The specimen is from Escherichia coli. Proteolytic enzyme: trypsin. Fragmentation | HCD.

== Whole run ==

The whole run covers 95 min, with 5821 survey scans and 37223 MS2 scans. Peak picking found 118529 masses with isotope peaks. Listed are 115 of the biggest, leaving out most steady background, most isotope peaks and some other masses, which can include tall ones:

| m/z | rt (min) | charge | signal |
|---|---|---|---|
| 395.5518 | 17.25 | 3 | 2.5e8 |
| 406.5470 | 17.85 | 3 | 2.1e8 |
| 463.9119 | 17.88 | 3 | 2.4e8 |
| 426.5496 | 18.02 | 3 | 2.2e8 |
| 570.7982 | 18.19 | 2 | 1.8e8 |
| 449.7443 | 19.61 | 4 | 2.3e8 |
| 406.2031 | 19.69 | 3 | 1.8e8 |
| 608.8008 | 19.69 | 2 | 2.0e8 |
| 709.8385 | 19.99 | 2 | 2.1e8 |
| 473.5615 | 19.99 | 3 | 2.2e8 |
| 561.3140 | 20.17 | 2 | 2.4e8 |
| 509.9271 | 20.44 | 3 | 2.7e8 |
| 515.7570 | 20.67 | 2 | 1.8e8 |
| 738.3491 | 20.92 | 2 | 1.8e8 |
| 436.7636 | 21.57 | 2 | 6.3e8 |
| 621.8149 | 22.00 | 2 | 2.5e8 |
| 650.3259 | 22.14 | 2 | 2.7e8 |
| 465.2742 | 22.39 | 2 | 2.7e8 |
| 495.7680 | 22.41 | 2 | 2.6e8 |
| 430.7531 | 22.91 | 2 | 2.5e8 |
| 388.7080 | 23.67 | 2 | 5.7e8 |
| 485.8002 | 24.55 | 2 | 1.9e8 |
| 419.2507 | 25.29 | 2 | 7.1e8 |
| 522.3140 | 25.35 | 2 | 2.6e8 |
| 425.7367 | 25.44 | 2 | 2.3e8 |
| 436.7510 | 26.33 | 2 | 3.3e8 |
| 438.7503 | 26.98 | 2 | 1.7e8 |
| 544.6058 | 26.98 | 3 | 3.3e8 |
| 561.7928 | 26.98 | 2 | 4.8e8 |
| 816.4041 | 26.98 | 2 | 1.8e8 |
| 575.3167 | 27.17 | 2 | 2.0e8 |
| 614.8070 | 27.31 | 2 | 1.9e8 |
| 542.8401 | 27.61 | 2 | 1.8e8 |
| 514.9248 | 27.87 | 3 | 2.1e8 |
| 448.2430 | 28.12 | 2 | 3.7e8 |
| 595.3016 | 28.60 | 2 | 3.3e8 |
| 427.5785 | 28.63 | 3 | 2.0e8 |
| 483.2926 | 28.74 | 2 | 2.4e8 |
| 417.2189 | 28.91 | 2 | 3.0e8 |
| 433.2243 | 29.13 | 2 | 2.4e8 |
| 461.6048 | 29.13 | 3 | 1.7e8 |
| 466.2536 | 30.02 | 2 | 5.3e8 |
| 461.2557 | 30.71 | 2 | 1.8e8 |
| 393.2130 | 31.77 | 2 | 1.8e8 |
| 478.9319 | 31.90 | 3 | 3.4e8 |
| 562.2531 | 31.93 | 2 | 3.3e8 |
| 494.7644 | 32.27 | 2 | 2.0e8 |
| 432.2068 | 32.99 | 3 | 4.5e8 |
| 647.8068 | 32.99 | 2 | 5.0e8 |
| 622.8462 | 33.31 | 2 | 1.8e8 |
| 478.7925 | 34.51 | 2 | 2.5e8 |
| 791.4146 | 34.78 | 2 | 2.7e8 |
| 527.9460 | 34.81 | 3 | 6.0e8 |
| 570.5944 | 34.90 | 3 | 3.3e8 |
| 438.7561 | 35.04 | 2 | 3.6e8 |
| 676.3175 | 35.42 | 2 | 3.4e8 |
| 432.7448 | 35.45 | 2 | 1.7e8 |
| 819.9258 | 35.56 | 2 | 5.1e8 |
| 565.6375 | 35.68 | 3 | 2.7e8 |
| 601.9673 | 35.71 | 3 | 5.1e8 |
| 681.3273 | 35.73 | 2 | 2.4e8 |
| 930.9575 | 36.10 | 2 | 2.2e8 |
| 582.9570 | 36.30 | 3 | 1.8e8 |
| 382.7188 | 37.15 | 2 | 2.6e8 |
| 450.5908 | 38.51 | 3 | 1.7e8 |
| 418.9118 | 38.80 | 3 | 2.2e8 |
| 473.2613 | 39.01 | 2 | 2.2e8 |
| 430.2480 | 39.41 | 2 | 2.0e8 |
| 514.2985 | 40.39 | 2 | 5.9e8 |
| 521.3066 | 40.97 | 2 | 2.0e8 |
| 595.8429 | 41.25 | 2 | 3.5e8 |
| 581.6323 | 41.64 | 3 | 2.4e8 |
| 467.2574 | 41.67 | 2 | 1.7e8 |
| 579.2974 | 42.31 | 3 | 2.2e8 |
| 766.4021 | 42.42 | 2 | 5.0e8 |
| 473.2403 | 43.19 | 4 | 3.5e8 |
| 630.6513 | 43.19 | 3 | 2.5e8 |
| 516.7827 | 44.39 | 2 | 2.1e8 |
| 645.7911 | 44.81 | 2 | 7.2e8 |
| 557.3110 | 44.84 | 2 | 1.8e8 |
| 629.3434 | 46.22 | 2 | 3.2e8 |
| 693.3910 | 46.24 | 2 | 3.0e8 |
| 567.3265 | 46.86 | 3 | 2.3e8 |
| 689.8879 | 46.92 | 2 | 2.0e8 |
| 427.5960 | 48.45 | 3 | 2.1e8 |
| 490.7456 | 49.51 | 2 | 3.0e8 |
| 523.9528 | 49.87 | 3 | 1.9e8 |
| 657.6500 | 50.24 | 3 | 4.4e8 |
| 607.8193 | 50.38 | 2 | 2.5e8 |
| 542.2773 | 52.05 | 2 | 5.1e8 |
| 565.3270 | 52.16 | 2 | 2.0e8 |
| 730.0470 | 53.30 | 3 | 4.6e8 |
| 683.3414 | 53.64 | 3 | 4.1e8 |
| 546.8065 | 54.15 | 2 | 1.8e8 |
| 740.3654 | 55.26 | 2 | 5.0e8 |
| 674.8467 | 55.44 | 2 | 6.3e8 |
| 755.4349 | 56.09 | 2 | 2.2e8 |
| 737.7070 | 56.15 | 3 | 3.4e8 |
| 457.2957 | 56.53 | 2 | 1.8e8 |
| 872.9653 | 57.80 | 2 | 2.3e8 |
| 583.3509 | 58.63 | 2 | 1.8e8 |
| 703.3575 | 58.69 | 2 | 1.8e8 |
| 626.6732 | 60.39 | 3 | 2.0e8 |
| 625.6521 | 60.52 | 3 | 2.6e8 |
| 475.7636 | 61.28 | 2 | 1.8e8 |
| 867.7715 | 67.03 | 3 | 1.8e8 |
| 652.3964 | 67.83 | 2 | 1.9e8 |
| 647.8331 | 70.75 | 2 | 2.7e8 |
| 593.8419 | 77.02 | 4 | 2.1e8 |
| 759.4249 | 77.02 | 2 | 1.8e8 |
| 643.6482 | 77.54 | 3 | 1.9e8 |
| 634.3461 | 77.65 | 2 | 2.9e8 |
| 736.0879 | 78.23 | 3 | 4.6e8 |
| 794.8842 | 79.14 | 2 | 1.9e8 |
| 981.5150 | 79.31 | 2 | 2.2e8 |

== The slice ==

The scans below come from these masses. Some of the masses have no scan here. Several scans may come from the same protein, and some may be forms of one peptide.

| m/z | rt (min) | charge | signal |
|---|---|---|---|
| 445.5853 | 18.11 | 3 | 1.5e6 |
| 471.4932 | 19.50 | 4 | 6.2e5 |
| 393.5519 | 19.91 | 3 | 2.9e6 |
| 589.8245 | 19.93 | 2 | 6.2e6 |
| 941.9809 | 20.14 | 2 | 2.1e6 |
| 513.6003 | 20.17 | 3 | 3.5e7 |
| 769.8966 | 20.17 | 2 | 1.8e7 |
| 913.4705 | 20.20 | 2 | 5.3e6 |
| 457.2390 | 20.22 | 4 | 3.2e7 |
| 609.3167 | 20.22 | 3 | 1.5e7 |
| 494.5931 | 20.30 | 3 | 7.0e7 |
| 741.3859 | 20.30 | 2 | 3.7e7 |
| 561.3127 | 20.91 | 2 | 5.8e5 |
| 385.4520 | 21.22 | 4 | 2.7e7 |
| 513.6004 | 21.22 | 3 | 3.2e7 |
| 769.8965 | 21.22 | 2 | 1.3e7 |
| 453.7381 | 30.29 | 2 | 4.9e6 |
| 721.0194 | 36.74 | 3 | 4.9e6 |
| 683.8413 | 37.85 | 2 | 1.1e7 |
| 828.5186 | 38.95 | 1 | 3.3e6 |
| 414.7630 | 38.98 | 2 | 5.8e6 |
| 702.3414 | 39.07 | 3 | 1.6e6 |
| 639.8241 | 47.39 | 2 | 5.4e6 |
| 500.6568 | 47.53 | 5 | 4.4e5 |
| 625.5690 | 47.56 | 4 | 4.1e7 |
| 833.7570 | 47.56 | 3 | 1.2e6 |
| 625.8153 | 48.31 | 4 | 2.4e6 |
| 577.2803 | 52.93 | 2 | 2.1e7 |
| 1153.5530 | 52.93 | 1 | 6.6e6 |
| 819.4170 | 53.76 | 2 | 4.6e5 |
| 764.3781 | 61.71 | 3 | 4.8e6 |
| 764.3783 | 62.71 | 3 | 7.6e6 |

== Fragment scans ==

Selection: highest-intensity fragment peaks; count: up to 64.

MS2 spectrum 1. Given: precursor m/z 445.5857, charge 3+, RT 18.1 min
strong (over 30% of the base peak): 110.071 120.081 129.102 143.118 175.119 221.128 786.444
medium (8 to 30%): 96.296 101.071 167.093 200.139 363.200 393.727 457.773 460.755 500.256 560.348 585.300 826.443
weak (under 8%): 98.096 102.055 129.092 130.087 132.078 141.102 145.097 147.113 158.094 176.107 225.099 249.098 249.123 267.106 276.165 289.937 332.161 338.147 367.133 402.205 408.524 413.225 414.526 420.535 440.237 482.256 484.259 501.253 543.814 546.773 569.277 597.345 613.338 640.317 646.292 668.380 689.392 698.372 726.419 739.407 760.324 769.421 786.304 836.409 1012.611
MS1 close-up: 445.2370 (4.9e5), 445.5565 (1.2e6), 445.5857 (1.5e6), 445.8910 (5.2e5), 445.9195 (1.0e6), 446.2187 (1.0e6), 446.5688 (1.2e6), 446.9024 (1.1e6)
Annotation:
  175.12 y1 +R
  560.35 y4 +TVK(+57.02)
  689.39 y5 +E
  786.44 y6 +P
  393.73 y6^2+
  457.77 y7^2+ +K
  543.81 y9^2+ +TA
  249.12 b2 +TF
  158.09 y1-NH3
  769.42 y6-NH3
  332.16 b3-H2O
  221.13 a2
  102.06 Imm-E
  120.08 Imm-F
Rank 1: TFTAKPETVK(+57.02)R
Reliability: 70%
Competing matches: other, 30%
From: Large ribosomal subunit protein uL13 (rplM, P0AA12), if the peptide is right

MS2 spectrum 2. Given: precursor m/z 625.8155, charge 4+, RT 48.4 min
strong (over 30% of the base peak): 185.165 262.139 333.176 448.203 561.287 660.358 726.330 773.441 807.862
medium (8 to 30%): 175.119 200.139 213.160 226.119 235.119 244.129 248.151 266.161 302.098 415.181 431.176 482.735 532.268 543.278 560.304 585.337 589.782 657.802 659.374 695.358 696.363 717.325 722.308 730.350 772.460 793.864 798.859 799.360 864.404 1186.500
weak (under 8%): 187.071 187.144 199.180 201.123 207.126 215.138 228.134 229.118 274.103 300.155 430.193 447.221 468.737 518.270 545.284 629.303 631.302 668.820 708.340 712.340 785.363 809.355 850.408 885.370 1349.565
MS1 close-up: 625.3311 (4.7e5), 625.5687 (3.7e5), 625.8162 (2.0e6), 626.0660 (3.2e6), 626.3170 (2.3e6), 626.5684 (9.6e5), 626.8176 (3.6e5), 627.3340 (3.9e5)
Annotation:
  262.14 y2 +DK
  333.18 y3 +A
  448.20 y4 +N(+0.98)
  561.29 y5 +L
  660.36 y6 +V
  773.44 y7 +I
  266.16 b2 +HK
  629.30 b5 +AEY
  730.35 b6 +T
  482.74 b8^2+ +PH
  532.27 b9^2+ +V
  589.78 b10^2+ +D
  668.82 b12^2+ +TG
  726.33 b13^2+ +D
  807.86 b14^2+ +Y
  864.40 b15^2+ +I
  244.13 y2-H2O
  430.19 y4-H2O
  431.18 y4-NH3
  543.28 y5-H2O
  248.15 b2-H2O
  712.34 b6-H2O
  631.30 b11-H2O^2+
  717.33 b13-H2O^2+
  798.86 b14-H2O^2+
  185.17 int IV-CO
  187.07 int N(+0.98)A
  200.14 int KA
  201.12 int LN(+0.98)-CO
  207.13 int PH-CO
  213.16 int IV
  229.12 int LN(+0.98)
  235.12 int PH
  274.10 int DTG
  300.16 int LN(+0.98)A
  302.10 int N(+0.98)AD
  415.18 int LN(+0.98)AD
  799.36 b14-H2O^2+ 13C
Rank 1: HKAEYTPHVDTGDYIIVLN(+0.98)ADK
Reliability: 99%
From: Large ribosomal subunit protein uL13 (rplM, P0AA12)

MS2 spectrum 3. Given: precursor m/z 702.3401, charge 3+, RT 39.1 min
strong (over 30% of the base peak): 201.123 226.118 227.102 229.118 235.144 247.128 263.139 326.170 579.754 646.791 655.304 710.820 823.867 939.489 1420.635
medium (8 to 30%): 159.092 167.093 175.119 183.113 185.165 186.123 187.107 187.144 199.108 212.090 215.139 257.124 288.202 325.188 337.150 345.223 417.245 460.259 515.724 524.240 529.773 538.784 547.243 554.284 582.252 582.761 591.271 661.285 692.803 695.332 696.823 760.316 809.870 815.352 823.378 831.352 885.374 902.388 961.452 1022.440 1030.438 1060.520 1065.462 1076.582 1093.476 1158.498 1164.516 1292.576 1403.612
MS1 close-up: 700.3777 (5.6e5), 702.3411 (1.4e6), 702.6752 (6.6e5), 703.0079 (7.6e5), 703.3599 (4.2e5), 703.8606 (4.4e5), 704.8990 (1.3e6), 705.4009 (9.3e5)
Annotation:
  247.13 y2 +DI
  263.14 b2 +VY
  1022.44 b9
  1093.48 b10 +A
  547.24 b10^2+
  1164.52 b11 +A
  582.76 b11^2+
  1292.58 b12 +Q
  646.79 b12^2+
  1420.64 b13 +Q
  710.82 b13^2+
  823.87 b15^2+ +PQ(+0.98)
  229.12 y2-H2O
  1403.61 b13-NH3
  815.35 b15-NH3^2+
  235.14 a2
  199.11 int PQ(+0.98)-CO
  226.12 int QP
  227.10 int PQ(+0.98)
  257.12 int QQ
  326.17 int PQ(+0.98)V
  554.28 int PQ(+0.98)VLD
Rank 1: VYAGNEHNHAAQQPQ(+0.98)VLDI
Reliability: 95%
From: Large ribosomal subunit protein uL13 (rplM, P0AA12)

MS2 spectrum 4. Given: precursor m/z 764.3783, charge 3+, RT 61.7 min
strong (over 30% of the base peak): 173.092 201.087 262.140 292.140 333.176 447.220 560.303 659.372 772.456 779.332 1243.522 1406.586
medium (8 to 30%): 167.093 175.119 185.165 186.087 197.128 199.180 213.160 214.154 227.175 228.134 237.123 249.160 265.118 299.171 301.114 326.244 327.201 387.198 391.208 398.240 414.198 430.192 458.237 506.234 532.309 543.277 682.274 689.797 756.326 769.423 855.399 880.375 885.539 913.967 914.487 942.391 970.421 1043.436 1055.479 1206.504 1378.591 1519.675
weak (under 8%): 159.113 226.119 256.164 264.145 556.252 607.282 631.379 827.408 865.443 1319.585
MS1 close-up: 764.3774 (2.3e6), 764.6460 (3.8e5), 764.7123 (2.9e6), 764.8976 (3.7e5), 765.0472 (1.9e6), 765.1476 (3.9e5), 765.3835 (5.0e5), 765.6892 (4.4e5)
Annotation:
  262.14 y2 +DK
  333.18 y3 +A
  167.09 y3^2+
  447.22 y4 +N
  560.30 y5 +L
  659.37 y6 +V
  772.46 y7 +I
  885.54 y8 +I
  865.44 y15^2+
  913.97 y16^2+ +P
  201.09 b2 +AE
  756.33 b6
  855.40 b7 +V
  970.42 b8 +D
  1243.52 b11 +TGD
  1406.59 b12 +Y
  1519.68 b13 +I
  430.19 y4-NH3
  543.28 y5-NH3
  173.09 a2
  827.41 a7
  1378.59 a12
  185.17 int IV-CO
  186.09 int NA
  199.18 int II-CO
  213.16 int IV
  227.18 int II
  228.13 int LN
  237.12 int YT-CO
  264.15 int PH(+57.02)-CO
  265.12 int YT
  292.14 int PH(+57.02)
  299.17 int LNA
  301.11 int NAD
  326.24 int IIV
  327.20 int VLN
  391.21 int PH(+57.02)V
  398.24 int VLNA
  414.20 int LNAD
  506.23 int PH(+57.02)VD
  556.25 int YTPH(+57.02)
  607.28 int PH(+57.02)VDT
Rank 1: AEYTPH(+57.02)VDTGDYIIVLNADK
Reliability: 90%
From: Large ribosomal subunit protein uL13 (rplM, P0AA12)

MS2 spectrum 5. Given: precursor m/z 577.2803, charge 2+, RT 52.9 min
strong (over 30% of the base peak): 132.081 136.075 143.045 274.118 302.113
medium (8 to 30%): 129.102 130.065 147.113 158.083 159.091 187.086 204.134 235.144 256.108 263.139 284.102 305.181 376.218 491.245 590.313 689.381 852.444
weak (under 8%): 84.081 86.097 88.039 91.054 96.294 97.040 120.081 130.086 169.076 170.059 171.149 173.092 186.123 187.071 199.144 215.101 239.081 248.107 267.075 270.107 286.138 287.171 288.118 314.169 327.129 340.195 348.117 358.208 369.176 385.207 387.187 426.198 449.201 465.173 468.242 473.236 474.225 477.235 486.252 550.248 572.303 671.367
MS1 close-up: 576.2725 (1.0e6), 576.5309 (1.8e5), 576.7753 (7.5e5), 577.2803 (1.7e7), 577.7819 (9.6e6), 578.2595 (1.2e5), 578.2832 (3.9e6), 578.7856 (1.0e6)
Annotation:
  147.11 y1 +K
  204.13 y2 +G
  305.18 y3 +T
  376.22 y4 +A
  491.25 y5 +D
  590.31 y6 +V
  689.38 y7 +V
  852.44 y8 +Y
  302.11 b2 +DW
  465.17 b3 +Y
  129.10 y1-H2O
  130.09 y1-NH3
  186.12 y2-H2O
  287.17 y3-H2O
  358.21 y4-H2O
  473.24 y5-H2O
  572.30 y6-H2O
  671.37 y7-H2O
  284.10 b2-H2O
  88.04 a1
  274.12 a2
  171.15 int VV-CO
  173.09 int AT
  187.07 int DA
  199.14 int VV
  215.10 int VD
  235.14 int YV-CO
  263.14 int YV
  270.11 int DAT-H2O
  286.14 int VDA
  288.12 int DAT
  314.17 int VVD
  385.21 int VVDA
  387.19 int VDAT
  477.24 int YVVD
  84.08 Imm-K-NH3
  136.08 Imm-Y
  159.09 Imm-W
Rank 1: DWYVVDATGK
Reliability: 99%
From: Large ribosomal subunit protein uL13 (rplM, P0AA12)

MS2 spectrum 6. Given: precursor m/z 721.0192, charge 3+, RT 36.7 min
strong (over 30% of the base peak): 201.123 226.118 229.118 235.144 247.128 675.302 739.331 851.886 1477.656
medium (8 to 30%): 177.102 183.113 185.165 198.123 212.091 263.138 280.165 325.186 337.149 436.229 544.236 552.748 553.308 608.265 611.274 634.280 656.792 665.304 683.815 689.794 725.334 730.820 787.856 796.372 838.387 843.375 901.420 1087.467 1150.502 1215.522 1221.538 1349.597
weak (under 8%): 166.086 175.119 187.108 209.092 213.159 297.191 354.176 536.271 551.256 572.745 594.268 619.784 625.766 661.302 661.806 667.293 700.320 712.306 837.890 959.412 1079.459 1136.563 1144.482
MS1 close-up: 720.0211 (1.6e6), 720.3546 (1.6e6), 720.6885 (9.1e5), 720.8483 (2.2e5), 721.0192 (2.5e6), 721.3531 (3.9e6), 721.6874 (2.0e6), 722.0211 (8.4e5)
Annotation:
  247.13 y2 +DI
  263.14 b2 +VY
  634.28 b6
  1079.46 b9 +H(+57.02)NH
  1150.50 b10 +A
  1221.54 b11 +A
  611.27 b11^2+
  1349.60 b12 +Q
  675.30 b12^2+
  1477.66 b13 +Q
  739.33 b13^2+
  787.86 b14^2+ +P
  851.89 b15^2+ +Q
  901.42 b16^2+ +V
  229.12 y2-H2O
  730.82 b13-NH3^2+
  843.38 b15-NH3^2+
  235.14 a2
  185.17 int VL-CO
  198.12 int QP-CO
  213.16 int VL
  226.12 int QP
  325.19 int PQV
  354.18 int QQP
Rank 1: VYAGNEH(+57.02)NHAAQQPQVLDI
Reliability: 35%
Competing matches: VYAGNEHNH(+57.02)AAQQPQVLDI, 35%; other, 30%
Positional isomers that this scan does not fully resolve.
From: Large ribosomal subunit protein uL13 (rplM, P0AA12), if the peptide is right

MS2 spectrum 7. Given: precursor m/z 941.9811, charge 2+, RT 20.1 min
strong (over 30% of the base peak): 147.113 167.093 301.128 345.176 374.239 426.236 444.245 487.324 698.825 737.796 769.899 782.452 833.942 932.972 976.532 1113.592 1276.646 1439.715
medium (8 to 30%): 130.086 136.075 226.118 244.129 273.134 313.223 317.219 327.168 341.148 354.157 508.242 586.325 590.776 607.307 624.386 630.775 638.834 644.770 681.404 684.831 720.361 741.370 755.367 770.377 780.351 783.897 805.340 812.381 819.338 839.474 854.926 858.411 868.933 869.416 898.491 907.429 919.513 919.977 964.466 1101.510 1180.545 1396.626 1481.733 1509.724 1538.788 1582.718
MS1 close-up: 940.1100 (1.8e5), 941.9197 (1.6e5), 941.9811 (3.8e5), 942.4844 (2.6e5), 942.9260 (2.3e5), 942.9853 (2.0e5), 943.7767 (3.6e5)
Annotation:
  147.11 y1 +K
  317.22 y3 +GI
  374.24 y4 +G
  487.32 y5 +I
  624.39 y6 +H
  681.40 y7 +G
  782.45 y8 +T
  976.53 y9 +H(+57.02)
  1113.59 y10 +H
  1276.65 y11 +Y
  638.83 y11^2+
  1439.72 y12 +Y
  720.36 y12^2+
  1538.79 y13 +V
  769.90 y13^2+
  833.94 y14^2+ +K
  345.18 b3 +TDK
  444.25 b4 +V
  607.31 b5 +Y
  770.38 b6 +Y
  907.43 b7 +H
  1101.51 b8 +H(+57.02)
  1396.63 b11 +TGH
  698.83 b11^2+
  1509.72 b12 +I
  755.37 b12^2+
  812.38 b14^2+ +GG
  868.93 b15^2+ +I
  130.09 y1-NH3
  327.17 b3-H2O
  426.24 b4-H2O
  1481.73 a12
  932.97 parent-H2O^2+
  244.13 int DK
  273.13 int YH-CO
  301.13 int YH
  136.08 Imm-Y
Rank 1: TDKVYYHH(+57.02)TGHIGGIK
Reliability: 65%
Competing matches: TDKVYYH(+57.02)HTGHIGGIK, 5%; other, 30%
Positional isomers that this scan does not fully resolve.
From: Large ribosomal subunit protein uL13 (rplM, P0AA12), if the peptide is right

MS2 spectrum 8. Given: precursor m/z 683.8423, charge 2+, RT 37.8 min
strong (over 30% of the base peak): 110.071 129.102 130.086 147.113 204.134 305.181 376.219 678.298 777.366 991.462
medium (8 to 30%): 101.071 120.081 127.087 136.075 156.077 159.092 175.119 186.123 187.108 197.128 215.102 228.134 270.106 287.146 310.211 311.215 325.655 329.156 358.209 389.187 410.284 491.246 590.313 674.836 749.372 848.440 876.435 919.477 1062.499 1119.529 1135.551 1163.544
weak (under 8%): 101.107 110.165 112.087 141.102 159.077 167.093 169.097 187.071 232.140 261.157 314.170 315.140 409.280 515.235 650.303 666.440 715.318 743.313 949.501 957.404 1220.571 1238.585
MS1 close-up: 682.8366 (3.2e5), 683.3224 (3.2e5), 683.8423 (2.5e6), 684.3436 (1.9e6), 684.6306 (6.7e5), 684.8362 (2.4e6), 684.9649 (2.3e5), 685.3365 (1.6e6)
Compared with scan 5, the neutral mass is about 213.12 Da heavier. The peaks in common include scan 5's y1, y2, y3, y4, y5 and y6. Moved by the same mass: scan 5's b2 to 515.24 (b3 here), b3 to 678.30 (b4 here).
Annotation:
  147.11 y1 +K
  204.13 y2 +G
  305.18 y3 +T
  376.22 y4 +A
  491.25 y5 +D
  590.31 y6 +V
  329.16 b2 +(+57.02)-RD
  515.24 b3 +W
  678.30 b4 +Y
  777.37 b5 +V
  389.19 b5^2+
  876.44 b6 +V
  991.46 b7 +D
  1062.50 b8 +A
  1163.54 b9 +T
  1220.57 b10 +G
  129.10 y1-H2O
  130.09 y1-NH3
  186.12 y2-H2O
  187.11 y2-NH3
  358.21 y4-H2O
  287.15 y6-NH3^2+
  650.30 a4
  749.37 a5
  848.44 a6
  1135.55 a9
  674.84 parent-H2O^2+
  159.08 int TG
  187.07 int DA
  215.10 int VD
  314.17 int VVD
  101.11 Imm-K
  112.09 Imm-R-NH3
  136.08 Imm-Y
  159.09 Imm-W
Rank 1: (+57.02)-RDWYVVDATGK
Reliability: 60%
Competing matches: RD(+57.02)WYVVDATGK, 10%; other, 30%
Positional isomers that this scan does not fully resolve.
From: Large ribosomal subunit protein uL13 (rplM, P0AA12), if the peptide is right

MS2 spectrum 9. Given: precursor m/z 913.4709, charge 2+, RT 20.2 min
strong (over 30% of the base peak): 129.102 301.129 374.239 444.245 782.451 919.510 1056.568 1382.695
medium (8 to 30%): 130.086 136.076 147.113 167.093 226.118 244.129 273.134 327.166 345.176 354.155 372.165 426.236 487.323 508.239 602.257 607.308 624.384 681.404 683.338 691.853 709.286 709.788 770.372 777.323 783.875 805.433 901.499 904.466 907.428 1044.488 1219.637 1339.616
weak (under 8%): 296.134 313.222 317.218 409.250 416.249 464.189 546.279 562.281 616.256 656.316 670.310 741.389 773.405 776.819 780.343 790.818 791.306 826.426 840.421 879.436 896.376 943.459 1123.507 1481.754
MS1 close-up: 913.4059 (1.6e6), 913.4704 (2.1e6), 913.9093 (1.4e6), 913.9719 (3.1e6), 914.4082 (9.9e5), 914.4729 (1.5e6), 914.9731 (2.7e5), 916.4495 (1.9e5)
Annotation:
  147.11 y1 +K
  317.22 y3 +GI
  374.24 y4 +G
  487.32 y5 +I
  624.38 y6 +H
  681.40 y7 +G
  782.45 y8 +T
  919.51 y9 +H
  1056.57 y10 +H
  1219.64 y11 +Y
  1382.70 y12 +Y
  691.85 y12^2+
  1481.75 y13 +V
  741.39 y13^2+
  805.43 y14^2+ +K
  345.18 b3 +TDK
  444.25 b4 +V
  607.31 b5 +Y
  770.37 b6 +Y
  907.43 b7 +H
  1044.49 b8 +H
  1339.62 b11 +TGH
  670.31 b11^2+
  783.88 b14^2+ +IGG
  840.42 b15^2+ +I
  129.10 y1-H2O
  130.09 y1-NH3
  901.50 y9-H2O
  683.34 y12-NH3^2+
  327.17 b3-H2O
  426.24 b4-H2O
  416.25 a4
  879.44 a7
  904.47 parent-H2O^2+
  244.13 int DK
  273.13 int YH-CO
  296.13 int HTG
  301.13 int YH
  464.19 int YYH
  136.08 Imm-Y
Rank 1: TDKVYYHHTGHIGGIK
Reliability: 99%
From: Large ribosomal subunit protein uL13 (rplM, P0AA12)

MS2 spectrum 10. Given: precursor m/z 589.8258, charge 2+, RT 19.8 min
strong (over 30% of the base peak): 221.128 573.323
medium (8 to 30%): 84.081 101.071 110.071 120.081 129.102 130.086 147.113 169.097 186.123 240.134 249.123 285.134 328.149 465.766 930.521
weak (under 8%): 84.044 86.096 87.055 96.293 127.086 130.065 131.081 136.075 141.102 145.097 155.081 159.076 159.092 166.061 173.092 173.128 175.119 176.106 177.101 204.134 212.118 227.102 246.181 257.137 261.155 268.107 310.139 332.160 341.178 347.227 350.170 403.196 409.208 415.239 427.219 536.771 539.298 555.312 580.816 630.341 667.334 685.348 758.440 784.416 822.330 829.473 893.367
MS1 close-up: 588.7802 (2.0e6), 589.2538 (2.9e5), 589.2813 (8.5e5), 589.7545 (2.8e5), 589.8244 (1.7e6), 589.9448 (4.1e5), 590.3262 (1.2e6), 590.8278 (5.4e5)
Annotation:
  147.11 y1 +K
  246.18 y2 +V
  347.23 y3 +T
  573.32 y5 +PE
  758.44 y6 +K(+57.02)
  829.47 y7 +A
  415.24 y7^2+
  930.52 y8 +T
  465.77 y8^2+
  539.30 y9^2+ +F
  249.12 b2 +TF
  350.17 b3 +T
  129.10 y1-H2O
  130.09 y1-NH3
  555.31 y5-H2O
  332.16 b3-H2O
  403.20 b4-H2O
  221.13 a2
  580.82 parent-H2O^2+
  145.10 int TA-CO
  155.08 int TA-H2O
  173.09 int TA
  227.10 int PE
  310.14 int PET-H2O
  328.15 int PET
  427.22 int PETV
  84.04 Imm-E-H2O
  84.08 Imm-K-NH3
  120.08 Imm-F
Rank 1: TFTAK(+57.02)PETVK
Reliability: 75%
Competing matches: other, 25%
From: Large ribosomal subunit protein uL13 (rplM, P0AA12), if the peptide is right

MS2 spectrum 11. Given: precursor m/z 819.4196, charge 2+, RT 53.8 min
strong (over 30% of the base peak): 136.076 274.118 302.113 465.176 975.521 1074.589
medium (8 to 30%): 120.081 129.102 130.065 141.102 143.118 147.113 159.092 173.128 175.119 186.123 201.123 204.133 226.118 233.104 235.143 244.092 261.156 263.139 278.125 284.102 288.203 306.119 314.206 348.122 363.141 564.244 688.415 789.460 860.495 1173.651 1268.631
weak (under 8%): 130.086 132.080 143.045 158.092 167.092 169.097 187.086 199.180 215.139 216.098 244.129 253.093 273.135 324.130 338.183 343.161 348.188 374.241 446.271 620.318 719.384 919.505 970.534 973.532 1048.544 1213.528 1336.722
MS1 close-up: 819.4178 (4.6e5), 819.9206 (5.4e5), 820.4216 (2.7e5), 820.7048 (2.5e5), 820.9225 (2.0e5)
Compared with scan 5, this peptide measures about 484.28 Da heavier. The peaks in common include scan 5's b2 and b3. Shifted by that mass: scan 5's y2 to 688.42 (y6 here), y3 to 789.46 (y7 here), y4 to 860.50 (y8 here), y5 to 975.52 (y9 here), y6 to 1074.59 (y10 here).
Annotation:
  175.12 y1 +R
  446.27 y4 +TLG
  688.42 y6 +GK(+57.02)
  789.46 y7 +T
  860.50 y8 +A
  975.52 y9 +D
  1074.59 y10 +V
  1173.65 y11 +V
  1336.72 y12 +Y
  302.11 b2 +DW
  465.18 b3 +Y
  564.24 b4 +V
  158.09 y1-NH3
  284.10 b2-H2O
  274.12 a2
  215.14 int TL
  235.14 int YV-CO
  263.14 int YV
  136.08 Imm-Y
  159.09 Imm-W
Rank 1: DWYVVDATGK(+57.02)TLGR
Reliability: 70%
Competing matches: other, 30%
From: Large ribosomal subunit protein uL13 (rplM, P0AA12), if the peptide is right

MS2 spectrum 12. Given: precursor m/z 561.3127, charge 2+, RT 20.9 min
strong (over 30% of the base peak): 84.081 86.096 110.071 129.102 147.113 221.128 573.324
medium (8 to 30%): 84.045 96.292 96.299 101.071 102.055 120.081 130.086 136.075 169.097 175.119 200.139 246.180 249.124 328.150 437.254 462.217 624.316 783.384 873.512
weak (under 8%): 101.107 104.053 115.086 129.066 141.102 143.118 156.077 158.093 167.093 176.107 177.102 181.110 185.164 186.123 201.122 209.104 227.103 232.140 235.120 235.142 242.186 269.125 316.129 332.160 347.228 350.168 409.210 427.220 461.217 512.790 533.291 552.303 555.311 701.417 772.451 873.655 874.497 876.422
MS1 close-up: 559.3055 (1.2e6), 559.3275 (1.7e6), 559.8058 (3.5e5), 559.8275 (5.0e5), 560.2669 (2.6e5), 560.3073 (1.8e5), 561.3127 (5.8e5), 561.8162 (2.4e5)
Annotation:
  147.11 y1 +K
  246.18 y2 +V
  347.23 y3 +T
  573.32 y5 +PE
  701.42 y6 +K
  772.45 y7 +A
  873.51 y8 +T
  437.25 y8^2+
  249.12 b2 +TF
  350.17 b3 +T
  129.10 y1-H2O
  130.09 y1-NH3
  555.31 y5-H2O
  332.16 b3-H2O
  221.13 a2
  552.30 parent-H2O^2+
  328.15 int PET
  427.22 int PETV
  84.05 Imm-E-H2O
  84.08 Imm-K-NH3
  101.11 Imm-K
  102.06 Imm-E
  120.08 Imm-F
Rank 1: TFTAKPETVK
Reliability: 99%
From: Large ribosomal subunit protein uL13 (rplM, P0AA12)

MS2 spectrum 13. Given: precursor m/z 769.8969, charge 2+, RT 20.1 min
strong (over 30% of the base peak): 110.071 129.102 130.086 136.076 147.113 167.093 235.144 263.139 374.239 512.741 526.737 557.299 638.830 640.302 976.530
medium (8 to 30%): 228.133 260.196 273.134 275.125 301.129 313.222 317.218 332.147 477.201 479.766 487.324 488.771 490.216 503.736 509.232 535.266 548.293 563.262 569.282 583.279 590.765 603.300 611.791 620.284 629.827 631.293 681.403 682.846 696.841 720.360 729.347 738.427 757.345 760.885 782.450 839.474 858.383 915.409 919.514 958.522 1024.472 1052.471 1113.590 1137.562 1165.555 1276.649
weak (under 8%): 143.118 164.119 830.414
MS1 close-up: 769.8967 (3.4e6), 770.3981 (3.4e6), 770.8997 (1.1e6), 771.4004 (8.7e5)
Against scan 9, this peptide measures about 287.15 Da lighter. The peaks in common include scan 9's y1, y3, y4, y5, y7 and y8. Shifted by that mass, divided by the ion's charge: scan 9's b8 to 757.35 (b5 here), b11 to 1052.47 (b8 here), b11^2+ to 526.74 (b8^2+ here), b14^2+ to 640.30 (b11^2+ here), b15^2+ to 696.84 (b12^2+ here).
Annotation:
  147.11 y1 +K
  260.20 y2 +I
  317.22 y3 +G
  374.24 y4 +G
  487.32 y5 +I
  681.40 y7 +GH
  782.45 y8 +T
  976.53 y9 +H(+57.02)
  488.77 y9^2+
  1113.59 y10 +H
  557.30 y10^2+
  1276.65 y11 +Y
  638.83 y11^2+
  720.36 y12^2+ +Y
  263.14 b2 +VY
  563.26 b4 +YH
  757.35 b5 +H(+57.02)
  858.38 b6 +T
  915.41 b7 +G
  1052.47 b8 +H
  526.74 b8^2+
  1165.56 b9 +I
  583.28 b9^2+
  611.79 b10^2+ +G
  640.30 b11^2+ +G
  696.84 b12^2+ +I
  129.10 y1-H2O
  130.09 y1-NH3
  958.52 y9-H2O
  479.77 y9-H2O^2+
  548.29 y10-H2O^2+
  629.83 y11-H2O^2+
  631.29 b11-H2O^2+
  235.14 a2
  535.27 a4
  729.35 a5
  1024.47 a8
  1137.56 a9
  760.89 parent-H2O^2+
  228.13 int IGG
  273.13 int YH-CO
  301.13 int YH
  332.15 int HH(+57.02)
  490.22 int HH(+57.02)TG
  110.07 Imm-H
  136.08 Imm-Y
Rank 1: VYYHH(+57.02)TGHIGGIK
Reliability: 70%
Competing matches: other, 30%
From: Large ribosomal subunit protein uL13 (rplM, P0AA12), if the peptide is right

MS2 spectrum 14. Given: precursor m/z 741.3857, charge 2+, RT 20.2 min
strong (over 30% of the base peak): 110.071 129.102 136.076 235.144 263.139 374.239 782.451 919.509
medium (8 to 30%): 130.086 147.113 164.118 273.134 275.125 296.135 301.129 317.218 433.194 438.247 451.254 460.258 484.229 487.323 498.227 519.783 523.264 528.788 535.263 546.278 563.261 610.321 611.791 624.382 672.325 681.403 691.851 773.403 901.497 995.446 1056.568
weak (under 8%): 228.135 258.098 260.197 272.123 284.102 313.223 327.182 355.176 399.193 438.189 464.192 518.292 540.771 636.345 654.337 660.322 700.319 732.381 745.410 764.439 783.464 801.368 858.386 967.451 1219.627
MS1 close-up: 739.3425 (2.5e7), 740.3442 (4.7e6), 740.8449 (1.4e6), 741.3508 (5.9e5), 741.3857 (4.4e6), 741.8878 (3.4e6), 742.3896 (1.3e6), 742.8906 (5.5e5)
Relative to scan 9, the neutral mass is about 344.17 Da lighter. The peaks in common include scan 9's y5, y6, y7, y8, y9, y10, y11 and y12^2+. Moved by the same mass, divided by the ion's charge: scan 9's b5 to 263.14 (b2 here), b7 to 563.26 (b4 here), b8 to 700.32 (b5 here), b11 to 995.45 (b8 here), b11^2+ to 498.23 (b8^2+ here).
Annotation:
  147.11 y1 +K
  260.20 y2 +I
  317.22 y3 +G
  374.24 y4 +G
  487.32 y5 +I
  624.38 y6 +H
  681.40 y7 +G
  782.45 y8 +T
  919.51 y9 +H
  460.26 y9^2+
  1056.57 y10 +H
  528.79 y10^2+
  1219.63 y11 +Y
  610.32 y11^2+
  691.85 y12^2+ +Y
  263.14 b2 +VY
  563.26 b4 +YH
  700.32 b5 +H
  801.37 b6 +T
  858.39 b7 +G
  995.45 b8 +H
  498.23 b8^2+
  611.79 b11^2+ +IGG
  129.10 y1-H2O
  130.09 y1-NH3
  764.44 y8-H2O
  901.50 y9-H2O
  451.25 y9-H2O^2+
  519.78 y10-H2O^2+
  235.14 a2
  535.26 a4
  672.33 a5
  967.45 a8
  732.38 parent-H2O^2+
  228.14 int IGG
  273.13 int YH-CO
  275.13 int HH
  296.14 int HTG
  301.13 int YH
  433.19 int HHTG
  438.19 int YHH
  464.19 int YYH
  110.07 Imm-H
  136.08 Imm-Y
Rank 1: VYYHHTGHIGGIK
Reliability: 99%
From: Large ribosomal subunit protein uL13 (rplM, P0AA12)

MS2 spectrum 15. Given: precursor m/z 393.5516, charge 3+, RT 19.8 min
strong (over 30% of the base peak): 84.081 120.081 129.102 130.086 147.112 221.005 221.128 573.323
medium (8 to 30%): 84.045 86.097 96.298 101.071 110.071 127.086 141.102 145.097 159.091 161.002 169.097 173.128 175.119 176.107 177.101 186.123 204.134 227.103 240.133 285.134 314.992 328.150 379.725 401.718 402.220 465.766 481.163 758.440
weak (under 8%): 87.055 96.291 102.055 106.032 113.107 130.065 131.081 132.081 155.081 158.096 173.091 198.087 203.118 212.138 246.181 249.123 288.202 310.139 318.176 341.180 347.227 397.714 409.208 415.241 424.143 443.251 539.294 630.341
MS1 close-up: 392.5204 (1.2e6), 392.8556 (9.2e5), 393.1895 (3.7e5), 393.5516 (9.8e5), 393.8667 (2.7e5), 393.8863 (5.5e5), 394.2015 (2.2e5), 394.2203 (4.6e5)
Compared with scan 12, the neutral mass is about 57.02 Da heavier. Shared peaks include that scan's b2, y1, y2, y3 and y5. Moved by the same mass, divided by the ion's charge: that scan's y6 to 758.44, y8^2+ to 465.77.
Annotation:
  147.11 y1 +K
  246.18 y2 +V
  347.23 y3 +T
  573.32 y5 +PE
  758.44 y6 +K(+57.02)
  379.73 y6^2+
  415.24 y7^2+ +A
  465.77 y8^2+ +T
  539.29 y9^2+ +F
  249.12 b2 +TF
  129.10 y1-H2O
  130.09 y1-NH3
  221.13 a2
  310.14 int PET-H2O
  328.15 int PET
  84.05 Imm-E-H2O
  84.08 Imm-K-NH3
  102.06 Imm-E
  120.08 Imm-F
Rank 1: TFTAK(+57.02)PETVK
Reliability: 70%
Competing matches: other, 30%
From: Large ribosomal subunit protein uL13 (rplM, P0AA12), if the peptide is right

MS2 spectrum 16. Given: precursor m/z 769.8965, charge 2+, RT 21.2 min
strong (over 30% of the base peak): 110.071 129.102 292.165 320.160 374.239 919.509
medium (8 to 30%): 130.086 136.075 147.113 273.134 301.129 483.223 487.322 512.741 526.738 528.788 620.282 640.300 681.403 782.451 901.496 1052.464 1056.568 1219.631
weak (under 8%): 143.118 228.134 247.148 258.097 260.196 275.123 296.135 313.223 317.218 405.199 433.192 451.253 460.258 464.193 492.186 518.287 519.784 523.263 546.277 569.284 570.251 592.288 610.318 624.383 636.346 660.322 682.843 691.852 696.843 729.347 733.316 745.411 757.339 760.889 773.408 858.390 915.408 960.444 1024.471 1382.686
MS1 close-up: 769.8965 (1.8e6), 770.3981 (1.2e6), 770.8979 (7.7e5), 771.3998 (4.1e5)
Compared with scan 14, this peptide measures about 57.02 Da heavier. Shared peaks include scan 14's y8, y9, y9^2+, y10, y10^2+, y11, y11^2+ and y12^2+. Moved by the same mass: that scan's b2 to 320.16, b4 to 620.28, b5 to 757.34, b6 to 858.39, b7 to 915.41.
Annotation:
  147.11 y1 +K
  260.20 y2 +I
  317.22 y3 +G
  374.24 y4 +G
  487.32 y5 +I
  624.38 y6 +H
  681.40 y7 +G
  782.45 y8 +T
  919.51 y9 +H
  460.26 y9^2+
  1056.57 y10 +H
  528.79 y10^2+
  1219.63 y11 +Y
  610.32 y11^2+
  1382.69 y12 +Y
  691.85 y12^2+
  320.16 b2 +(+57.02)-VY
  483.22 b3 +Y
  620.28 b4 +H
  757.34 b5 +H
  858.39 b6 +T
  915.41 b7 +G
  1052.46 b8 +H
  526.74 b8^2+
  640.30 b11^2+ +IGG
  696.84 b12^2+ +I
  130.09 y1-NH3
  901.50 y9-H2O
  451.25 y9-H2O^2+
  519.78 y10-H2O^2+
  682.84 y12-H2O^2+
  129.10 a1
  292.17 a2
  592.29 a4
  729.35 a5
  1024.47 a8
  760.89 parent-H2O^2+
  228.13 int IGG
  273.13 int YH-CO
  275.12 int HH
  296.14 int HTG
  301.13 int YH
  433.19 int HHTG
  464.19 int YYH
  110.07 Imm-H
  136.08 Imm-Y
Rank 1: (+57.02)-VYYHHTGHIGGIK
Reliability: 90%
From: Large ribosomal subunit protein uL13 (rplM, P0AA12)

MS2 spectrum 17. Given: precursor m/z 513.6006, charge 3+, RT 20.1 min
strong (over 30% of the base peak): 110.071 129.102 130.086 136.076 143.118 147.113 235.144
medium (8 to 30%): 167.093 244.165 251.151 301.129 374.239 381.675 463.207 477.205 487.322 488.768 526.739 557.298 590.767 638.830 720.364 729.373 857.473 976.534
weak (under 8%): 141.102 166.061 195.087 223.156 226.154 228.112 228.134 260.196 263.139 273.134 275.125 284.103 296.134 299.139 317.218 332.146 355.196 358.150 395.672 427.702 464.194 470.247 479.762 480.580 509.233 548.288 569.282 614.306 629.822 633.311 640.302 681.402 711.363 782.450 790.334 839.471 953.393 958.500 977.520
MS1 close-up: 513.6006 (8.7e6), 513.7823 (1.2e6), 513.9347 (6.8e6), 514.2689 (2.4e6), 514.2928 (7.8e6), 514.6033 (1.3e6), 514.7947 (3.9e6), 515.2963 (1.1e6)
Same neutral mass as scan 16, in a different charge state. A modification may sit on another residue here, which would move the fragments between the two sites. Shared peaks include scan 16's b11^2+, y1, y2, y3, y4, y5, y7 and y8.
Annotation:
  147.11 y1 +K
  260.20 y2 +I
  317.22 y3 +G
  374.24 y4 +G
  487.32 y5 +I
  244.17 y5^2+
  681.40 y7 +GH
  782.45 y8 +T
  976.53 y9 +H(+57.02)
  488.77 y9^2+
  557.30 y10^2+ +H
  638.83 y11^2+ +Y
  720.36 y12^2+ +Y
  480.58 y12^3+
  263.14 b2 +VY
  526.74 b8^2+
  640.30 b11^2+ +IGG
  129.10 y1-H2O
  130.09 y1-NH3
  479.76 y9-H2O^2+
  548.29 y10-H2O^2+
  629.82 y11-H2O^2+
  711.36 y12-H2O^2+
  235.14 a2
  167.09 int GH-CO
  195.09 int GH
  223.16 int HI-CO
  228.13 int IGG
  251.15 int HI
  273.13 int YH-CO
  296.13 int H(+57.02)T
  301.13 int YH
  332.15 int HH(+57.02)
  464.19 int YYH
  110.07 Imm-H
  136.08 Imm-Y
Rank 1: VYYHH(+57.02)TGHIGGIK
Reliability: 55%
Competing matches: VYYHHTGH(+57.02)IGGIK, 20%; other, 25%
Positional isomers that this scan does not fully resolve.
From: Large ribosomal subunit protein uL13 (rplM, P0AA12), if the peptide is right

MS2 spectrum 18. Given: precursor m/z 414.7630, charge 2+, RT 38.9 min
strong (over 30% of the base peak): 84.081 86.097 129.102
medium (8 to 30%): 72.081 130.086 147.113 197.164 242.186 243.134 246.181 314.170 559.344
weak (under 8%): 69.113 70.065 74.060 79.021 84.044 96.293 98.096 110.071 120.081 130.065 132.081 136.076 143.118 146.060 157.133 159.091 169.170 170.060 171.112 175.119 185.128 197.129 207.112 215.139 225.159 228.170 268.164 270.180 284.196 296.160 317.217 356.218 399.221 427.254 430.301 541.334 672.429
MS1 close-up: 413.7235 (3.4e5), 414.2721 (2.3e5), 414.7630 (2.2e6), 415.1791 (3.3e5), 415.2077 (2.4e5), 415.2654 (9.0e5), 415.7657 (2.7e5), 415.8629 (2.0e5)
Annotation:
  147.11 y1 +K
  246.18 y2 +V
  317.22 y3 +A
  430.30 y4 +I
  559.34 y5 +E
  672.43 y6 +I
  270.18 b2 +(+57.02)-VI
  399.22 b3 +E
  130.09 y1-NH3
  228.17 y2-H2O
  541.33 y5-H2O
  129.10 a1
  242.19 a2
  143.12 int AV-CO
  157.13 int IA-CO
  171.11 int AV
  185.13 int IA
  215.14 int IE-CO
  243.13 int IE
  284.20 int IAV
  296.16 int EIA-H2O
  314.17 int EIA
  356.22 int IEI
  427.25 int IEIA
  72.08 Imm-V
  84.04 Imm-E-H2O
  84.08 Imm-K-NH3
  86.10 Imm-L/I
Rank 1: (+57.02)-VIEIAVK
Reliability: 90%
From: Large ribosomal subunit protein uL13 (rplM, P0AA12)

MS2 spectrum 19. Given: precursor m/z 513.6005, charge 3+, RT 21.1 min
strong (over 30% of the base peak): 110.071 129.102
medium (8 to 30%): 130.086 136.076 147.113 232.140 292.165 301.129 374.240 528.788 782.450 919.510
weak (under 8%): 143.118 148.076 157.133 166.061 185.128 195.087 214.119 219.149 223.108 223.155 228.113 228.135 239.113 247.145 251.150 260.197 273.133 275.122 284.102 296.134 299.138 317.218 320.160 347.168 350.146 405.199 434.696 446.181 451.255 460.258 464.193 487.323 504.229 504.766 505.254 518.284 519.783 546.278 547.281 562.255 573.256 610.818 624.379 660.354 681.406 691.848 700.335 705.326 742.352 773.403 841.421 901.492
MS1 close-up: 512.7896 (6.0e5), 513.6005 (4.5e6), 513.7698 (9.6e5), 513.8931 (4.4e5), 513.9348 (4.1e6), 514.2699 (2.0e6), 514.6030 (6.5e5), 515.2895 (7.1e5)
The same neutral mass as scan 16, in a different charge state and at about the same time. Recurring here: that scan's y5, y6, y7, y8, y9, y9^2+, y10^2+ and y12^2+.
Annotation:
  147.11 y1 +K
  260.20 y2 +I
  317.22 y3 +G
  374.24 y4 +G
  487.32 y5 +I
  624.38 y6 +H
  681.41 y7 +G
  782.45 y8 +T
  919.51 y9 +H
  460.26 y9^2+
  528.79 y10^2+ +H
  691.85 y12^2+ +YY
  320.16 b2 +(+57.02)-VY
  130.09 y1-NH3
  901.49 y9-H2O
  451.26 y9-H2O^2+
  519.78 y10-H2O^2+
  129.10 a1
  292.17 a2
  195.09 int GH
  223.16 int HI-CO
  228.14 int IGG
  239.11 int HT
  251.15 int HI
  273.13 int YH-CO
  296.13 int HTG
  301.13 int YH
  464.19 int YYH
  110.07 Imm-H
  136.08 Imm-Y
Rank 1: (+57.02)-VYYHHTGHIGGIK
Reliability: 85%
Competing matches: other, 15%
From: Large ribosomal subunit protein uL13 (rplM, P0AA12)

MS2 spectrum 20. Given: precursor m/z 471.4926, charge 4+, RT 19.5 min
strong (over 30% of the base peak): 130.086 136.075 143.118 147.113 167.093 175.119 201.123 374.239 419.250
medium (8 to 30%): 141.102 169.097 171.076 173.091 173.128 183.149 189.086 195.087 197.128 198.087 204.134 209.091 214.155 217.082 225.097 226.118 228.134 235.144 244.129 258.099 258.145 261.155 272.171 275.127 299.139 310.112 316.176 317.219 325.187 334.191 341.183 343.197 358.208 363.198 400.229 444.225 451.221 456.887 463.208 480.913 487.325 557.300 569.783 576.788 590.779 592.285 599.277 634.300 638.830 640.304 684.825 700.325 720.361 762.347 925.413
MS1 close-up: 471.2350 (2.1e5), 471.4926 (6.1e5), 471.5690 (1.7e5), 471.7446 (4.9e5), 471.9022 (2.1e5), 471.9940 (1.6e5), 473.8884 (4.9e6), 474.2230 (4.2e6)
Annotation:
  147.11 y1 +K
  317.22 y3 +GI
  374.24 y4 +G
  487.33 y5 +I
  557.30 y10^2+
  638.83 y11^2+ +Y
  720.36 y12^2+ +Y
  217.08 b2 +TD
  173.09 b3^2+ +K
  130.09 y1-NH3
  189.09 a2
  228.13 int IGG
  343.20 int DKV
  136.08 Imm-Y
Rank 1: TDKVYYHHTGH(+57.02)IGGIK
Reliability: 25%
Competing matches: TDKVYYHH(+57.02)TGHIGGIK, 25%; TDKVYYH(+57.02)HTGHIGGIK, 25%; other, 25%
Positional isomers that this scan does not fully resolve.
From: Large ribosomal subunit protein uL13 (rplM, P0AA12), if the peptide is right

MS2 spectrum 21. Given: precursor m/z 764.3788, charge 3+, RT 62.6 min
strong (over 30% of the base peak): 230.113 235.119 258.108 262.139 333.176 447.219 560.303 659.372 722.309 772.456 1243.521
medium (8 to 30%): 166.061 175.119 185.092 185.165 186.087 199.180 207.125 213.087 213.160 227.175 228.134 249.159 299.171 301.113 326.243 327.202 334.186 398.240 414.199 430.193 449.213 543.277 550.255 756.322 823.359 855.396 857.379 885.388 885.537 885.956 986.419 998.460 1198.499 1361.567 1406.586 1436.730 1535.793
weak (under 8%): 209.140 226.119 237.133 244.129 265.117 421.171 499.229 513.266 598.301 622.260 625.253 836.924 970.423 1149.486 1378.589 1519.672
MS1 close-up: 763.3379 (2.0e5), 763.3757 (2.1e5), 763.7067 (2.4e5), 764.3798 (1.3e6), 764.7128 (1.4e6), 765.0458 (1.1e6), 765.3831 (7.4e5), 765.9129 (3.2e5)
Same precursor as scan 4. A modification may sit on another residue here, which would move the fragments between the two sites. Shared peaks include that scan's b13, y2, y3, y4, y5, y6, y7 and y8.
Annotation:
  262.14 y2 +DK
  333.18 y3 +A
  447.22 y4 +N
  560.30 y5 +L
  659.37 y6 +V
  772.46 y7 +I
  885.54 y8 +I
  1436.73 y13
  1535.79 y14 +V
  836.92 y15^2+ +H
  258.11 b2 +(+57.02)-AE
  421.17 b3 +Y
  855.40 b7
  970.42 b8 +D
  1243.52 b11 +TGD
  622.26 b11^2+
  1406.59 b12 +Y
  1519.67 b13 +I
  244.13 y2-H2O
  430.19 y4-NH3
  543.28 y5-NH3
  230.11 a2
  1378.59 a12
  185.17 int IV-CO
  186.09 int NA
  199.18 int II-CO
  207.13 int PH-CO
  209.14 int HV-CO
  213.16 int IV
  227.18 int II
  228.13 int LN
  235.12 int PH
  237.13 int HV
  265.12 int YT
  299.17 int LNA
  301.11 int NAD
  326.24 int IIV
  327.20 int VLN
  334.19 int PHV
  398.24 int VLNA
  414.20 int LNAD
  449.21 int PHVD
  499.23 int YTPH
Rank 1: (+57.02)-AEYTPHVDTGDYIIVLNADK
Reliability: 50%
Competing matches: AE(+57.02)YTPHVDTGDYIIVLNADK, 15%; other, 35%
Positional isomers that this scan does not fully resolve.
From: Large ribosomal subunit protein uL13 (rplM, P0AA12), if the peptide is right

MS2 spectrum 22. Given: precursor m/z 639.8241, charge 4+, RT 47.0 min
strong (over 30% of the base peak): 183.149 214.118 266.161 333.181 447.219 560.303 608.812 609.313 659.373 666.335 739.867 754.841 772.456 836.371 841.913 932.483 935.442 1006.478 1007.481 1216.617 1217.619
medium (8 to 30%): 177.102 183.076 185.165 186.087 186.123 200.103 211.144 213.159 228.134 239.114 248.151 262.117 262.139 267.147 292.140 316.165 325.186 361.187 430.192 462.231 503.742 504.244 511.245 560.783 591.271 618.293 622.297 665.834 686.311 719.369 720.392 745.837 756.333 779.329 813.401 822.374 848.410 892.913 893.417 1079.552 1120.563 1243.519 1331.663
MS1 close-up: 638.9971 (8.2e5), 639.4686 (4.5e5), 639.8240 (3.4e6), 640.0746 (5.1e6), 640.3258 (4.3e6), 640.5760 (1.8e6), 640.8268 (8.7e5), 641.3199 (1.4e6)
Against scan 4, the neutral mass is about 265.15 Da heavier. Shared peaks include that scan's y2, y4, y5, y6 and y7.
Annotation:
  262.14 y2 +DK
  447.22 y4 +NA
  560.30 y5 +L
  659.37 y6 +V
  772.46 y7 +I
  266.16 b2 +HK
  511.25 b8^2+
  560.78 b9^2+ +V
  618.29 b10^2+ +D
  754.84 b13^2+ +TGD
  836.37 b14^2+ +Y
  892.91 b15^2+ +I
  666.34 b17^3+ +IV
  430.19 y4-NH3
  248.15 b2-H2O
  745.84 b13-H2O^2+
  893.42 b15^2+ 13C
Rank 1: HKAEYTPH(+57.02)VDTGDYIIVLNADK
Reliability: 60%
Competing matches: HKAE(+57.02)YTPHVDTGDYIIVLNADK, 5%; other, 35%
Positional isomers that this scan does not fully resolve.
From: Large ribosomal subunit protein uL13 (rplM, P0AA12), if the peptide is right

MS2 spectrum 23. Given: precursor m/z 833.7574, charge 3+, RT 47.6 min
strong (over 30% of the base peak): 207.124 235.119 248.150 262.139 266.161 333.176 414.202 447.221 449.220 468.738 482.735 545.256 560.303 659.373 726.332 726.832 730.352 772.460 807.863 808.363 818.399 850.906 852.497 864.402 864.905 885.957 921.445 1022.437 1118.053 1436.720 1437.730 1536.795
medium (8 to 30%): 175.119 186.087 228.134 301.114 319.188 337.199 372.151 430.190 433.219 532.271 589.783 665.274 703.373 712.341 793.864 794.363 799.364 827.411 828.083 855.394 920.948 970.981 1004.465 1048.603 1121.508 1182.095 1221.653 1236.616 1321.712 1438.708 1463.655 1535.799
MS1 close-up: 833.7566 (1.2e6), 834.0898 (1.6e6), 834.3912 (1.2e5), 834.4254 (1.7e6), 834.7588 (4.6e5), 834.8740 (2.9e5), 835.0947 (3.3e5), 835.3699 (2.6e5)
Relative to scan 2, the neutral mass is about 0.98 Da lighter. The peaks in common include scan 2's b8^2+, b9^2+, b10^2+, b13^2+, b14^2+, b15^2+, y2 and y3. Shifted by that mass: scan 2's y4 to 447.22, y5 to 560.30, y6 to 659.37, y7 to 772.46.
Annotation:
  262.14 y2 +DK
  333.18 y3 +A
  447.22 y4 +N
  560.30 y5 +L
  659.37 y6 +V
  772.46 y7 +I
  1048.60 y9 +YI
  1321.71 y12 +TGD
  1436.72 y13 +D
  1535.80 y14 +V
  266.16 b2 +HK
  337.20 b3 +A
  730.35 b6 +EYT
  827.41 b7 +P
  414.20 b7^2+
  482.74 b8^2+ +H
  532.27 b9^2+ +V
  589.78 b10^2+ +D
  726.33 b13^2+ +TGD
  807.86 b14^2+ +Y
  864.40 b15^2+ +I
  920.95 b16^2+ +I
  430.19 y4-NH3
  248.15 b2-H2O
  319.19 b3-H2O
  449.22 b4-NH3
  712.34 b6-H2O
  855.39 b15-H2O^2+
  828.08 parent-NH3^3+
  186.09 int NA
  207.12 int PH-CO
  228.13 int LN
  235.12 int PH
  301.11 int NAD
  726.83 b13^2+ 13C
  808.36 b14^2+ 13C
  1437.73 y13 13C
Rank 1: HKAEYTPHVDTGDYIIVLNADK
Reliability: 99%
From: Large ribosomal subunit protein uL13 (rplM, P0AA12)

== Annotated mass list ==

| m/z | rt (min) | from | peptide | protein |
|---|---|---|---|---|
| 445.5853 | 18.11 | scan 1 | TFTAKPETVK(+57.02)R (uncertain) | rplM, if the peptide is right |
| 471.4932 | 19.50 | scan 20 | TDKVYYHHTGH(+57.02)IGGIK (only a guess) | rplM, if the peptide is right |
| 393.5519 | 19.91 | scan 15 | TFTAK(+57.02)PETVK (uncertain) | rplM, if the peptide is right |
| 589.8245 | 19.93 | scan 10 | TFTAK(+57.02)PETVK (uncertain) | rplM, if the peptide is right |
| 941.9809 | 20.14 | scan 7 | TDKVYYHH(+57.02)TGHIGGIK (uncertain) | rplM, if the peptide is right |
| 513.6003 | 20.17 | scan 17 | VYYHH(+57.02)TGHIGGIK (uncertain) | rplM, if the peptide is right |
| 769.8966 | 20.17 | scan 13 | VYYHH(+57.02)TGHIGGIK (uncertain) | rplM, if the peptide is right |
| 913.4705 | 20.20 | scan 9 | TDKVYYHHTGHIGGIK | rplM |
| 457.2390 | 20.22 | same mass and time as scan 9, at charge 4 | TDKVYYHHTGHIGGIK | rplM |
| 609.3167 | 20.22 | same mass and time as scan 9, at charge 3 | TDKVYYHHTGHIGGIK | rplM |
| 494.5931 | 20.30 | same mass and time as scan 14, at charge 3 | VYYHHTGHIGGIK | rplM |
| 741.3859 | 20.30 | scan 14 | VYYHHTGHIGGIK | rplM |
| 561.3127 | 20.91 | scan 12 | TFTAKPETVK | rplM |
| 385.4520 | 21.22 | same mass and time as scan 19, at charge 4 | (+57.02)-VYYHHTGHIGGIK | rplM |
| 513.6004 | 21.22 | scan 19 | (+57.02)-VYYHHTGHIGGIK | rplM |
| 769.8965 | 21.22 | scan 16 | (+57.02)-VYYHHTGHIGGIK | rplM |
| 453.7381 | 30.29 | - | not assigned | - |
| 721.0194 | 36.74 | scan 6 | VYAGNEH(+57.02)NHAAQQPQVLDI (only a guess) | rplM, if the peptide is right |
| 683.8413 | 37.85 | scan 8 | (+57.02)-RDWYVVDATGK (uncertain) | rplM, if the peptide is right |
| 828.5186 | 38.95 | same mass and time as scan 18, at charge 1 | (+57.02)-VIEIAVK | rplM |
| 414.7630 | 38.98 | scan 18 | (+57.02)-VIEIAVK | rplM |
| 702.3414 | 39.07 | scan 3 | VYAGNEHNHAAQQPQ(+0.98)VLDI | rplM |
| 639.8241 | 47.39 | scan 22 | HKAEYTPH(+57.02)VDTGDYIIVLNADK (uncertain) | rplM, if the peptide is right |
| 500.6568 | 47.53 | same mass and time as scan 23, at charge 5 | HKAEYTPHVDTGDYIIVLNADK | rplM |
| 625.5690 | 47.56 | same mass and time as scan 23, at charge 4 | HKAEYTPHVDTGDYIIVLNADK | rplM |
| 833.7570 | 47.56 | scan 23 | HKAEYTPHVDTGDYIIVLNADK | rplM |
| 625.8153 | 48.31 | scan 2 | HKAEYTPHVDTGDYIIVLN(+0.98)ADK | rplM |
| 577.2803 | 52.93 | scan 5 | DWYVVDATGK | rplM |
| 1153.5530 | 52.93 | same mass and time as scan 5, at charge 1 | DWYVVDATGK | rplM |
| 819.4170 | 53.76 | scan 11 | DWYVVDATGK(+57.02)TLGR (uncertain) | rplM, if the peptide is right |
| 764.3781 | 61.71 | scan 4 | AEYTPH(+57.02)VDTGDYIIVLNADK | rplM |
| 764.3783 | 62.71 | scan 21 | (+57.02)-AEYTPHVDTGDYIIVLNADK (uncertain) | rplM, if the peptide is right |

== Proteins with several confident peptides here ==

- Scans 2, 3, 4, 5, 9, 12, 14, 16, 18, 19 and 23: 8 peptides of Large ribosomal subunit protein uL13 (rplM, P0AA12). These scans cover residues 3-12, 14-23, 40-61, 70-85, 100-106 and 124-142 of its 142 residues. Scans 1, 6, 7, 8, 10, 11, 13, 15, 17, 20, 21 and 22 may belong here too.